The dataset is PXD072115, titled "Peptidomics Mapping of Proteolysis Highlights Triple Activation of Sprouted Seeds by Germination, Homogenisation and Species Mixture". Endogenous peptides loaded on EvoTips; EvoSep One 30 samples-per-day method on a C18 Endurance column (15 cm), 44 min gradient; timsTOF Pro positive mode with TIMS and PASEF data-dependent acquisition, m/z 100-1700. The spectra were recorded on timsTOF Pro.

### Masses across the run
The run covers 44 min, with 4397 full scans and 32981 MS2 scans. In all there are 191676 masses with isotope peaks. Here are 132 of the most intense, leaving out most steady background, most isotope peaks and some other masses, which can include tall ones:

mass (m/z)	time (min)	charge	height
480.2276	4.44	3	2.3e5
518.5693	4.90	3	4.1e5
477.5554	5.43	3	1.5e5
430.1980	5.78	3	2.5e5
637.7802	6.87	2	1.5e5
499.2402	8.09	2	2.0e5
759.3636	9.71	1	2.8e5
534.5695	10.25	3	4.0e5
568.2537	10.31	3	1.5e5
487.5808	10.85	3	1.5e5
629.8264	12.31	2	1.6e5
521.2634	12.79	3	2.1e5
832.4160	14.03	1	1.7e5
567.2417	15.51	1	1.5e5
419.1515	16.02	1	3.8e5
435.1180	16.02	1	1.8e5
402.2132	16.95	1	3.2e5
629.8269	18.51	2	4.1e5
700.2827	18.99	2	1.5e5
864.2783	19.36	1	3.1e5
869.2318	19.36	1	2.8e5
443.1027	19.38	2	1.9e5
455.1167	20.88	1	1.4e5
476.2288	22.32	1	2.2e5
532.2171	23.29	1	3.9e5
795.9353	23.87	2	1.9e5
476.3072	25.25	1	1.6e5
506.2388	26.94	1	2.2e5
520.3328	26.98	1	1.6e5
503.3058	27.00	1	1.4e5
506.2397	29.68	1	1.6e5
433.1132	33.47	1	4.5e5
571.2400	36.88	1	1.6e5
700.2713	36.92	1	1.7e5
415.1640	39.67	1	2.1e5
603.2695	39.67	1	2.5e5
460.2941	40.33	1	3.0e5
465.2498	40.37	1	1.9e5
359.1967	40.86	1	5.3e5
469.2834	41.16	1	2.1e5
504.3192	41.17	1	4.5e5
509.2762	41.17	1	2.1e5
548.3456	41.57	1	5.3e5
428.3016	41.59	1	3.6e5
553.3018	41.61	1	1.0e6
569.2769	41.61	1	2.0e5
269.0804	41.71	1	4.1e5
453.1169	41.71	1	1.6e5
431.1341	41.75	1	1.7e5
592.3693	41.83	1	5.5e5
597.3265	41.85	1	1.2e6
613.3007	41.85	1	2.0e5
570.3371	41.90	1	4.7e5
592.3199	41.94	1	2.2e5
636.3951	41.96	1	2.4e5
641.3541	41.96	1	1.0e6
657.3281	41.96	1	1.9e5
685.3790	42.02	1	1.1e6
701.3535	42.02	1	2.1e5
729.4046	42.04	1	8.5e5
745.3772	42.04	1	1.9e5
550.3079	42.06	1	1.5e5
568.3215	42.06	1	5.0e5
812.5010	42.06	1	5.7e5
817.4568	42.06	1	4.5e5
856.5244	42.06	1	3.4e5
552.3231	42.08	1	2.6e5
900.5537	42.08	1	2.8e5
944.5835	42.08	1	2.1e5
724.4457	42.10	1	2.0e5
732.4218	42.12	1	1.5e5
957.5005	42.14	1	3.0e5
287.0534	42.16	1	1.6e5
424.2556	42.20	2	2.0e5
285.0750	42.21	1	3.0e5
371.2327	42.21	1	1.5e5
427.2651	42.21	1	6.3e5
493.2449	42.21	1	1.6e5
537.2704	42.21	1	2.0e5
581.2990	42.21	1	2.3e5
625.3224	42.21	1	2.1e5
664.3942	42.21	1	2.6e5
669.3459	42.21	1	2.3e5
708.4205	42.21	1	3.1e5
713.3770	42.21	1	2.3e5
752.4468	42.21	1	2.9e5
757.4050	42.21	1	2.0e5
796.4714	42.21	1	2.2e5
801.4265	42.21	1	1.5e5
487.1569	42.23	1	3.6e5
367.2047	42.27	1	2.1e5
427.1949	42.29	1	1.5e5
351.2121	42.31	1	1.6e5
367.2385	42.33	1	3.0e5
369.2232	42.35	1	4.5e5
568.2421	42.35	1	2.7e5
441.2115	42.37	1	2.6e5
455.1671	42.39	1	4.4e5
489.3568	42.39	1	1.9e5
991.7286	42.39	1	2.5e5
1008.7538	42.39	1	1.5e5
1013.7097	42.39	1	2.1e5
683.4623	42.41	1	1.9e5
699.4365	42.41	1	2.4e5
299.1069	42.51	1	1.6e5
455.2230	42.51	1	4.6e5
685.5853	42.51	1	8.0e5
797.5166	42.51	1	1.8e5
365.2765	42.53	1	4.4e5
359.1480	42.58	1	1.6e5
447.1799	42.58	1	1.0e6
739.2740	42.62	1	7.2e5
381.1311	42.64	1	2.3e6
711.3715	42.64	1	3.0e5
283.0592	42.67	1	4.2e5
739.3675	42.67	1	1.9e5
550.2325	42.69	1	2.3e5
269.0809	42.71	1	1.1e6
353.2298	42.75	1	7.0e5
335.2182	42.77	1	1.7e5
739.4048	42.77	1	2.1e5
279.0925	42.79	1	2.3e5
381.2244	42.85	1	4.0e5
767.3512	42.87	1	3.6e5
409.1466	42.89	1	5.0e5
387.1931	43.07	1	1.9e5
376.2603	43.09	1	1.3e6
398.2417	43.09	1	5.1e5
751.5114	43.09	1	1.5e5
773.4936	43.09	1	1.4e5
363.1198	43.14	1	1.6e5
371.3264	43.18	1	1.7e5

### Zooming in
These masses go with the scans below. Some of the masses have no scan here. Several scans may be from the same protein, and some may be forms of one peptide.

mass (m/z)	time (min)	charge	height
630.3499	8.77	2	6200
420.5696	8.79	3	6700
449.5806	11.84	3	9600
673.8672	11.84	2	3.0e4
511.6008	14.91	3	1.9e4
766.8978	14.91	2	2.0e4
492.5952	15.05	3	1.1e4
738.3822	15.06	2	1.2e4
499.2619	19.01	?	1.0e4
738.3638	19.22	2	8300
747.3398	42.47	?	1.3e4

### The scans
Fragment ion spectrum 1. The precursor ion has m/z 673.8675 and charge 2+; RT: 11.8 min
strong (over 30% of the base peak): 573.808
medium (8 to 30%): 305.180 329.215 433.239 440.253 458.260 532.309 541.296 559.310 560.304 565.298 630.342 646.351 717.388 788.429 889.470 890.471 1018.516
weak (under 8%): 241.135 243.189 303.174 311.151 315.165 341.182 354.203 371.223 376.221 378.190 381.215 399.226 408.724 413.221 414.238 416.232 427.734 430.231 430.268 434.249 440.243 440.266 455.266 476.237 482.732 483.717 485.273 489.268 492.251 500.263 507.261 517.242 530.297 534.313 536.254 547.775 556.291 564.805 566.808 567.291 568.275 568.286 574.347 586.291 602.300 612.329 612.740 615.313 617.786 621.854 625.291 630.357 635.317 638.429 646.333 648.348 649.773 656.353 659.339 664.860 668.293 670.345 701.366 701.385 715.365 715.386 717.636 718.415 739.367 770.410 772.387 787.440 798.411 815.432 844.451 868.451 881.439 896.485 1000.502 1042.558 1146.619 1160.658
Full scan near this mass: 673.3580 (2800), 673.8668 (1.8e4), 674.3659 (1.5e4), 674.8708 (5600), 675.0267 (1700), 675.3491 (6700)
Annotation: 305.180 y3, 376.221 y4, 433.239 y5, 532.309 y6, 646.351 y7, 717.388 y8, 788.429 y9, 889.470 y10, 1018.516 y11, 1146.619 y12, 573.808 y12^2, 630.357 y13^2, 329.215 b3, 458.260 b4, 559.310 b5, 630.342 b6, 701.385 b7, 815.432 b8, 1042.558 b11, 565.298 b12^2, 315.165 y7-NH3^2, 770.410 y9-H2O, 1000.502 y11-H2O, 564.805 y12-H2O^2, 440.253 b4-H2O, 541.296 b5-H2O, 612.329 b6-H2O, 798.411 b8-NH3, 896.485 b9-H2O, 556.291 b12-H2O^2, 430.268 a4, 664.860 p-H2O^2, 430.231 internal KETA
Candidate peptides:
* SIKETAANVGASAK | confident
Source protein: LEA 4 protein (LOC101506718, E7BSD7)

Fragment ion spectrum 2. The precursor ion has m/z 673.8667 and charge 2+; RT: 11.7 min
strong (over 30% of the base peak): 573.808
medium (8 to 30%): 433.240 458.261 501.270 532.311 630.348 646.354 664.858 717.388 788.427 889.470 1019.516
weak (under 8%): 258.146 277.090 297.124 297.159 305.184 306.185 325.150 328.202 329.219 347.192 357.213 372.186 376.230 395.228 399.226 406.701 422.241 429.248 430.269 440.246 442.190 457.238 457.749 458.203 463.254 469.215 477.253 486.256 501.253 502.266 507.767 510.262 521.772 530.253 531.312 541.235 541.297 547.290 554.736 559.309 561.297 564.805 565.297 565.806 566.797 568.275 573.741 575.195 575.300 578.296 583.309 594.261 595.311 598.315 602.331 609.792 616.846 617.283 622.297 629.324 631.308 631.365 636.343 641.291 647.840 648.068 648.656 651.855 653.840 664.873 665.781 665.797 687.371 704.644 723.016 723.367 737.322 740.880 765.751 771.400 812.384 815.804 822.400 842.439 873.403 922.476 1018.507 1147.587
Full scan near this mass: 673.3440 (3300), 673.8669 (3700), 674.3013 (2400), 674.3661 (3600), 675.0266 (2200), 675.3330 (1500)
Same precursor as scan 1 and at about the same time. Shared peaks include scan 1's y5, y6, y7, y8, y9, y10, y11 and y12^2.
Annotation: 305.184 y3, 433.240 y5, 532.311 y6, 646.354 y7, 717.388 y8, 788.427 y9, 889.470 y10, 1018.507 y11, 573.808 y12^2, 329.219 b3, 458.261 b4, 559.309 b5, 630.348 b6, 457.749 b9^2, 486.256 b10^2, 521.772 b11^2, 565.297 b12^2, 629.324 y7-NH3, 771.400 y9-NH3, 501.253 y11-NH3^2, 564.805 y12-H2O^2, 440.246 b4-H2O, 541.297 b5-H2O, 477.253 b10-H2O^2, 430.269 a4, 531.312 a5, 664.858 p-H2O^2, 258.146 internal KE, 1019.516 y11 iso1
Candidate peptides:
* SIKETAANVGASAK | confident
Source protein: LEA 4 protein (LOC101506718, E7BSD7)

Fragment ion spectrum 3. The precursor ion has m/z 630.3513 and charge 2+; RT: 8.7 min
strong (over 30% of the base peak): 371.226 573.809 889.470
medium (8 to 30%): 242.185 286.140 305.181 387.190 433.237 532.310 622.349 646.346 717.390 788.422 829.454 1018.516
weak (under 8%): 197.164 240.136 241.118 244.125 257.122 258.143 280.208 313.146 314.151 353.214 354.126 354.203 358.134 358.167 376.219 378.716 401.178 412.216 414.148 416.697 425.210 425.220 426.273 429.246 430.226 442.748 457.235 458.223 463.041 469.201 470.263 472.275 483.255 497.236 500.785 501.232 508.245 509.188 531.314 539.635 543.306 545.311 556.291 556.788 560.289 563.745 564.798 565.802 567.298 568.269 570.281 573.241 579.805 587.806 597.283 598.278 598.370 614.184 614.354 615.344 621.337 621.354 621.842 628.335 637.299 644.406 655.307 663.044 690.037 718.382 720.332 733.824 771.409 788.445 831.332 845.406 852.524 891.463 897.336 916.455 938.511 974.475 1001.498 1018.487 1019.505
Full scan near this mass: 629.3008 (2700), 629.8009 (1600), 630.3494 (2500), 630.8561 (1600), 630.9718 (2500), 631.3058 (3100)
Compared with scan 2, this peptide measures about 87.03 Da lighter. Shared peaks include scan 2's y5, y6, y7, y8, y9, y10, y11 and y12^2. Moved by the same mass, divided by the ion's charge: scan 2's b3 to 242.185 (b2 here), b4 to 371.226 (b3 here), b5 to 472.275 (b4 here), b6 to 543.306 (b5 here), b10^2 to 442.748 (b9^2 here).
Annotation: 305.181 y3, 376.219 y4, 433.237 y5, 532.310 y6, 646.346 y7, 717.390 y8, 788.422 y9, 889.470 y10, 1018.516 y11, 573.809 y12^2, 242.185 b2, 371.226 b3, 472.275 b4, 543.306 b5, 614.354 b6, 442.748 b9^2, 258.143 y6-NH3^2, 628.335 y7-H2O, 771.409 y9-NH3, 1001.498 y11-NH3, 564.798 y12-H2O^2, 353.214 b3-H2O, 354.203 b3-NH3, 938.511 b10-NH3, 621.354 p-H2O^2, 621.842 p-NH3^2, 257.122 internal AAN, 430.226 internal KETA, 622.349 p-NH3^2 iso1
Candidate peptides:
* IKETAANVGASAK | confident
Source protein: LEA 4 protein (LOC101506718, E7BSD7)

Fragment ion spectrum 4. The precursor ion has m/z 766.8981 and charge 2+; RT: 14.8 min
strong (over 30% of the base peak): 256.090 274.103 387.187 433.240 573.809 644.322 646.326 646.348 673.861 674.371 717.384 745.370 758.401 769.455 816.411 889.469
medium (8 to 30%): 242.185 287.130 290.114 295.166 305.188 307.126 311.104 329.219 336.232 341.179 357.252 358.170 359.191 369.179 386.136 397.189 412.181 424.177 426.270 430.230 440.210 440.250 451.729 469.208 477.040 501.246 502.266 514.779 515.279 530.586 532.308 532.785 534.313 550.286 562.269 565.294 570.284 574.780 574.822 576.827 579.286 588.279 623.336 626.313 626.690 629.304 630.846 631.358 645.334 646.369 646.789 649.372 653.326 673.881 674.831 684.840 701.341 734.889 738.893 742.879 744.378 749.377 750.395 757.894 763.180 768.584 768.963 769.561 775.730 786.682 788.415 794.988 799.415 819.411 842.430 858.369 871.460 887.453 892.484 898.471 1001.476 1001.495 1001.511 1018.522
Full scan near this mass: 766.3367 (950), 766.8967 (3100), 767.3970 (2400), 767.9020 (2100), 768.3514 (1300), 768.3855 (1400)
Relative to scan 1, this peptide measures about 186.06 Da heavier. Recurring here: scan 1's y5, y6, y7, y8, y9, y10, y11 and y12^2. Moved by the same mass: that scan's b3 to 515.279 (b5 here), b4 to 644.322 (b6 here), b5 to 745.370 (b7 here), b6 to 816.411 (b8 here), b7 to 887.453 (b9 here).
Annotation: 433.240 y5, 532.308 y6, 646.348 y7, 717.384 y8, 359.191 y8^2, 788.415 y9, 889.469 y10, 1018.522 y11, 573.809 y12^2, 673.861 y14^2, 274.103 b3, 387.187 b4, 515.279 b5, 644.322 b6, 745.370 b7, 816.411 b8, 887.453 b9, 1001.495 b10, 501.246 b10^2, 579.286 b12^2, 871.460 y10-H2O, 565.294 y12-NH3^2, 256.090 b3-H2O, 369.179 b4-H2O, 626.313 b6-H2O, 570.284 b12-H2O^2, 684.840 b15-H2O^2, 757.894 p-H2O^2, 242.185 internal IK, 329.219 internal SIK, 358.170 internal TAAN, 430.230 internal KETA, 758.401 p-H2O^2 iso1
Candidate peptides:
* GESIKETAANVGASAK | confident
Source protein: LEA 4 protein (LOC101506718, E7BSD7)

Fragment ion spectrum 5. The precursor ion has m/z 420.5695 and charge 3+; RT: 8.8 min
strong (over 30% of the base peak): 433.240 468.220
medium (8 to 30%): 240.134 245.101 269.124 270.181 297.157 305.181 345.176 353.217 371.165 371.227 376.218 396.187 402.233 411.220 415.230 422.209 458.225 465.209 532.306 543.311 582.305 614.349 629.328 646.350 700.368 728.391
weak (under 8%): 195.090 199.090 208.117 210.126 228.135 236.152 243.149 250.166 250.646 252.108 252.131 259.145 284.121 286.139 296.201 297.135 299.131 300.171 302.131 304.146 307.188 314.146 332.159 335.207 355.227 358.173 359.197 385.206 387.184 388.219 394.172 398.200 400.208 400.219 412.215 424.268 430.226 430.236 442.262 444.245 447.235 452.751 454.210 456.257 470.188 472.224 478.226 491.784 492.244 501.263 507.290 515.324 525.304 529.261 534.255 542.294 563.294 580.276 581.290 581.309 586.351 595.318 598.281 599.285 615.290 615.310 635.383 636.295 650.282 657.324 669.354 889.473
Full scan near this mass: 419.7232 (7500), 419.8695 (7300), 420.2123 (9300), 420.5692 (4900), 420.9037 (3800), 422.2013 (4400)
Same neutral mass as scan 3, in a different charge state and at about the same time. Recurring here: that scan's b5, b6, y3, y4, y5, y6, y7 and y10.
Annotation: 305.181 y3, 376.218 y4, 433.240 y5, 532.306 y6, 646.350 y7, 359.197 y8^2, 889.473 y10, 371.227 b3, 543.311 b5, 614.349 b6, 728.391 b7, 415.230 y5-H2O, 208.117 y5-H2O^2, 629.328 y7-NH3, 353.217 b3-H2O, 525.304 b5-H2O, 586.351 a6, 228.135 internal VGA, 284.121 internal ETA-H2O, 302.131 internal ETA, 358.173 internal TAAN, 430.226 internal KETA
Candidate peptides:
* IKETAANVGASAK | confident
Source protein: LEA 4 protein (LOC101506718, E7BSD7)

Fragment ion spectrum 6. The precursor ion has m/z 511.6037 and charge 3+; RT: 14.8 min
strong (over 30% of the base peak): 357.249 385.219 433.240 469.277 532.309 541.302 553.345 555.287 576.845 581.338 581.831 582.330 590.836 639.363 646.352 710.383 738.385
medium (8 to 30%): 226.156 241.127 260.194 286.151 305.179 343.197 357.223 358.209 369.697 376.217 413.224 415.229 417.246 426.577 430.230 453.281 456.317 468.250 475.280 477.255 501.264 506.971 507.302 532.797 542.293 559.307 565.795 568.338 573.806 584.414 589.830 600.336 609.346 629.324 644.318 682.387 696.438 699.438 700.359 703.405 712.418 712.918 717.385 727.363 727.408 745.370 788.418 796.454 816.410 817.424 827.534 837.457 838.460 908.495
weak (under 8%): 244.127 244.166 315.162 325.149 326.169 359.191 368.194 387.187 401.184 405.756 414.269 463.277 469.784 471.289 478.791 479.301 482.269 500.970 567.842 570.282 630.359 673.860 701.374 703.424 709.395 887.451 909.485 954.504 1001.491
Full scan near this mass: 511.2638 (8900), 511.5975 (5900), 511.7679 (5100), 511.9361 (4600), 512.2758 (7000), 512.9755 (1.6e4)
Same neutral mass as scan 4, in a different charge state and at about the same time. The peaks in common include scan 4's y5, y6, y7, y8, y8^2, y9, y12^2 and y14^2.
Annotation: 305.179 y3, 376.217 y4, 433.240 y5, 532.309 y6, 646.352 y7, 717.385 y8, 359.191 y8^2, 788.418 y9, 573.806 y12^2, 630.359 y13^2, 673.860 y14^2, 738.385 y15^2, 387.187 b4, 644.318 b6, 745.370 b7, 816.410 b8, 887.451 b9, 1001.491 b10, 358.209 y4-H2O, 415.229 y5-H2O, 629.324 y7-NH3, 315.162 y7-NH3^2, 700.359 y8-NH3, 727.363 b7-H2O, 570.282 b12-H2O^2, 244.127 internal TAA, 430.230 internal KETA
Candidate peptides:
* GESIKETAANVGASAK | confident
Source protein: LEA 4 protein (LOC101506718, E7BSD7)

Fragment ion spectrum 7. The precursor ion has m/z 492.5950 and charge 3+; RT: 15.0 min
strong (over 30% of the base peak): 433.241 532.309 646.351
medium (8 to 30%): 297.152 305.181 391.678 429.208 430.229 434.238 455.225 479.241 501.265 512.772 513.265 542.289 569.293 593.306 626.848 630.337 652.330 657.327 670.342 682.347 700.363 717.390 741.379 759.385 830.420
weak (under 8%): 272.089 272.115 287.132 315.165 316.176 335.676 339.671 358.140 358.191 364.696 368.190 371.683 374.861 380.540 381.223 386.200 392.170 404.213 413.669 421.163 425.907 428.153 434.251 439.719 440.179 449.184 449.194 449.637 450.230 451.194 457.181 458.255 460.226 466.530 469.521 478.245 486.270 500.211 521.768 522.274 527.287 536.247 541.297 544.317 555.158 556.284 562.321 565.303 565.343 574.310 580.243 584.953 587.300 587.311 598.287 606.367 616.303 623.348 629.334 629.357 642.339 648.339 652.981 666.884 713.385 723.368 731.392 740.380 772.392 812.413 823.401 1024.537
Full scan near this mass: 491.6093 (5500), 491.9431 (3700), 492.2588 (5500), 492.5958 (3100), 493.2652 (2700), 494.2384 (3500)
Compared with scan 4, the neutral mass is about 57.02 Da lighter. The peaks in common include scan 4's y5, y6, y7 and y8. Shifted by that mass: scan 4's b5 to 458.255 (b4 here), b6 to 587.300 (b5 here), b8 to 759.385 (b7 here), b9 to 830.420 (b8 here).
Annotation: 305.181 y3, 433.241 y5, 532.309 y6, 646.351 y7, 717.390 y8, 458.255 b4, 587.300 b5, 759.385 b7, 830.420 b8, 522.274 b10^2, 629.334 y7-NH3, 315.165 y7-NH3^2, 700.363 y8-NH3, 386.200 y9-NH3^2, 565.303 y12-NH3^2, 569.293 b5-H2O, 670.342 b6-H2O, 335.676 b6-H2O^2, 741.379 b7-H2O, 371.683 b7-NH3^2, 812.413 b8-H2O, 513.265 b10-H2O^2, 731.392 a7, 430.229 internal KETA
Candidate peptides:
* ESIKETAANVGASAK | confident
Source protein: LEA 4 protein (LOC101506718, E7BSD7)

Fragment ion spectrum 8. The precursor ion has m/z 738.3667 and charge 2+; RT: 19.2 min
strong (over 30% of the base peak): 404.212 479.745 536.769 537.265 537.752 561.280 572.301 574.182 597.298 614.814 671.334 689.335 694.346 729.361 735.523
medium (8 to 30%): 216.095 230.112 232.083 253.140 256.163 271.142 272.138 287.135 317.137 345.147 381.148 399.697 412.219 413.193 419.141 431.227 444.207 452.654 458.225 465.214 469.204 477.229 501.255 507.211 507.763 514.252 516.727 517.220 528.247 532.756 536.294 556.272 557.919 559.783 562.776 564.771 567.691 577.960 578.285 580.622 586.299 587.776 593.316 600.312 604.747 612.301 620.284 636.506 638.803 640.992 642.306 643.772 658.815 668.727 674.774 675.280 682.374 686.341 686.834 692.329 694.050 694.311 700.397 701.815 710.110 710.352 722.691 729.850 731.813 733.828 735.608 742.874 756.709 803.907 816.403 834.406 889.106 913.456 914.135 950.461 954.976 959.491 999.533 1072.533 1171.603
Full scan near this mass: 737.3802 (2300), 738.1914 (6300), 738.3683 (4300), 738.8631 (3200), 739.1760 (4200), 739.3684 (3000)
Annotation: 404.212 y5, 345.147 b4, 458.225 b5, 816.403 b8, 479.745 b10^2, 1072.533 b11, 536.769 b11^2, 1171.603 b12, 586.299 b12^2, 614.814 b13^2, 287.135 y4-H2O, 501.255 y11-NH3^2, 694.346 y15-NH3^2, 399.697 b8-H2O^2, 528.247 b11-NH3^2, 230.112 a3, 729.361 p-H2O^2, 729.850 p-NH3^2, 271.142 internal NVG
Candidate peptides:
* AGESIKETAANVGASA | tentative
Source protein: LEA 4 protein (LOC101506718, E7BSD7), if the peptide is right

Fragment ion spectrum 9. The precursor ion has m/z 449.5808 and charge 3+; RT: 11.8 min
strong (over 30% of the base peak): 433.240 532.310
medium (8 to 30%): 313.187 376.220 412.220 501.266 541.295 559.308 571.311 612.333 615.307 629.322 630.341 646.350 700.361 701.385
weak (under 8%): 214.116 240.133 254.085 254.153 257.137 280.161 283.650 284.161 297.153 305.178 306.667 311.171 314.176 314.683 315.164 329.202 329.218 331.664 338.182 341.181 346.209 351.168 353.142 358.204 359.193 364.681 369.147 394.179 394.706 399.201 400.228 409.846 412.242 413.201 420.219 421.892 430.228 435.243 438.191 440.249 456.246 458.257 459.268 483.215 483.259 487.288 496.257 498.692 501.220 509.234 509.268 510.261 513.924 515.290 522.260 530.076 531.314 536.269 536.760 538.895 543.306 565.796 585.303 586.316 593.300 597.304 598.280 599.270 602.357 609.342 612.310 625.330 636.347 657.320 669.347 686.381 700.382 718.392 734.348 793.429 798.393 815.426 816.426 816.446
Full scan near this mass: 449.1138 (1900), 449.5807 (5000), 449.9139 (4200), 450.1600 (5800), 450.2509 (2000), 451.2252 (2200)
Same neutral mass as scan 1, in a different charge state and at about the same time. Recurring here: that scan's b6, b7, b8, y3, y4, y5, y6 and y7.
Annotation: 305.178 y3, 376.220 y4, 433.240 y5, 532.310 y6, 646.350 y7, 359.193 y8^2, 329.218 b3, 458.257 b4, 559.308 b5, 280.161 b5^2, 630.341 b6, 701.385 b7, 815.426 b8, 358.204 y4-H2O, 515.290 y6-NH3, 629.322 y7-NH3, 315.164 y7-NH3^2, 700.361 y8-NH3, 440.249 b4-H2O, 541.295 b5-H2O, 612.333 b6-H2O, 306.667 b6-H2O^2, 798.393 b8-NH3, 531.314 a5, 214.116 internal NV, 430.228 internal KETA
Candidate peptides:
* SIKETAANVGASAK | confident
Source protein: LEA 4 protein (LOC101506718, E7BSD7)

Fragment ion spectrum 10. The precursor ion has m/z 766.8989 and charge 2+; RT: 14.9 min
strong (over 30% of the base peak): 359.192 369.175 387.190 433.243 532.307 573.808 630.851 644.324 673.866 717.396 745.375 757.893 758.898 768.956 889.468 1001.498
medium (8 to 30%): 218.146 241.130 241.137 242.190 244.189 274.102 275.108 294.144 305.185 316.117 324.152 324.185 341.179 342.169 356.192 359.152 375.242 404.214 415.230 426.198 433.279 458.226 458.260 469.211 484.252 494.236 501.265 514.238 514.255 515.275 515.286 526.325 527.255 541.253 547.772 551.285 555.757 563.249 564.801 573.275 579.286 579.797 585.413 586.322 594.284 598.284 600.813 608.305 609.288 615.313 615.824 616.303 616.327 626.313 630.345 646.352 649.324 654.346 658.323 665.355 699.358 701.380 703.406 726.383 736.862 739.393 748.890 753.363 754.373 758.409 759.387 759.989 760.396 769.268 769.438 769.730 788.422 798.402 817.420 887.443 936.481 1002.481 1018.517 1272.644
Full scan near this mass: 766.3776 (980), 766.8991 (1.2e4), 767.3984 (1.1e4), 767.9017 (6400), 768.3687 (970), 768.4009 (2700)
The same precursor as scan 4 and at about the same time. Shared peaks include scan 4's y7, y8, y8^2, y9, y10, y11, y12^2 and y14^2.
Annotation: 218.146 y2, 305.185 y3, 433.243 y5, 532.307 y6, 646.352 y7, 717.396 y8, 359.192 y8^2, 788.422 y9, 889.468 y10, 1018.517 y11, 573.808 y12^2, 630.345 y13^2, 673.866 y14^2, 274.102 b3, 387.190 b4, 515.286 b5, 644.324 b6, 745.375 b7, 887.443 b9, 1001.498 b10, 579.286 b12^2, 658.323 b14^2, 415.230 y5-H2O, 564.801 y12-H2O^2, 665.355 y14-NH3^2, 369.175 b4-H2O, 626.313 b6-H2O, 798.402 b8-H2O, 649.324 b14-H2O^2, 616.327 a6, 757.893 p-H2O^2, 356.192 internal AANV, 458.260 internal ESIK
Candidate peptides:
* GESIKETAANVGASAK | confident
Source protein: LEA 4 protein (LOC101506718, E7BSD7)

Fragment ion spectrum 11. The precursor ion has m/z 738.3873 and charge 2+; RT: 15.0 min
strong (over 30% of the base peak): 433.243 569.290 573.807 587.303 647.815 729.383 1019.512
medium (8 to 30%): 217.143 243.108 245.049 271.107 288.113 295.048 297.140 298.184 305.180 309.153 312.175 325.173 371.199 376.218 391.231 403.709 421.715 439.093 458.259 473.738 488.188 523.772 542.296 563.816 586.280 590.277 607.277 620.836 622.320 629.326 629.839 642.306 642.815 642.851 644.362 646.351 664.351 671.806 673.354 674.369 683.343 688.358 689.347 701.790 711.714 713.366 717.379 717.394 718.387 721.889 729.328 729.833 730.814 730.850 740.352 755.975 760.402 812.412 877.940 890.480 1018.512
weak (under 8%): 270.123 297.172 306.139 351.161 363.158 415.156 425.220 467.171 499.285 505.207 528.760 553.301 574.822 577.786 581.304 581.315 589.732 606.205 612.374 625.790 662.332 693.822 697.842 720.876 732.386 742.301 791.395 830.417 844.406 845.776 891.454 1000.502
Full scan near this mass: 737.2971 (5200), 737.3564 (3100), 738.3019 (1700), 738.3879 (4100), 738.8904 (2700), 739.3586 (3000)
Same neutral mass as scan 7, in a different charge state and at about the same time. The peaks in common include that scan's b4, b5, b8, y3, y5, y7 and y8.
Annotation: 305.180 y3, 376.218 y4, 433.243 y5, 646.351 y7, 717.394 y8, 1018.512 y11, 573.807 y12^2, 458.259 b4, 587.303 b5, 688.358 b6, 830.417 b8, 629.326 y7-NH3, 1000.502 y11-H2O, 569.290 b5-H2O, 812.412 b8-H2O, 577.786 b12-NH3^2, 729.383 p-H2O^2, 1019.512 y11 iso1
Candidate peptides:
* ESIKETAANVGASAK | confident
Source protein: LEA 4 protein (LOC101506718, E7BSD7)

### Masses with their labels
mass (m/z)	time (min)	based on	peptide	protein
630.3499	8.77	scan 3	IKETAANVGASAK	LEA 4 protein (E7BSD7)
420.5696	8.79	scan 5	IKETAANVGASAK	LEA 4 protein (E7BSD7)
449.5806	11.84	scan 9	SIKETAANVGASAK	LEA 4 protein (E7BSD7)
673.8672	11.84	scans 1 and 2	SIKETAANVGASAK	LEA 4 protein (E7BSD7)
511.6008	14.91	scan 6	GESIKETAANVGASAK	LEA 4 protein (E7BSD7)
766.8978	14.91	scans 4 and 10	GESIKETAANVGASAK	LEA 4 protein (E7BSD7)
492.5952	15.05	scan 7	ESIKETAANVGASAK	LEA 4 protein (E7BSD7)
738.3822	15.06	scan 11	ESIKETAANVGASAK	LEA 4 protein (E7BSD7)
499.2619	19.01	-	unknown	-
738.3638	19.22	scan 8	AGESIKETAANVGASA (only a guess)	LEA 4 protein (E7BSD7), if the peptide is right
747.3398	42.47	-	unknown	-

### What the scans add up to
- Scans 1, 2, 3, 4, 5, 6, 7, 9, 10 and 11: 4 peptides of LEA 4 protein (LOC101506718, E7BSD7). These scans cover residues 8-23 of its 152 residues. Scan 8 may belong here too.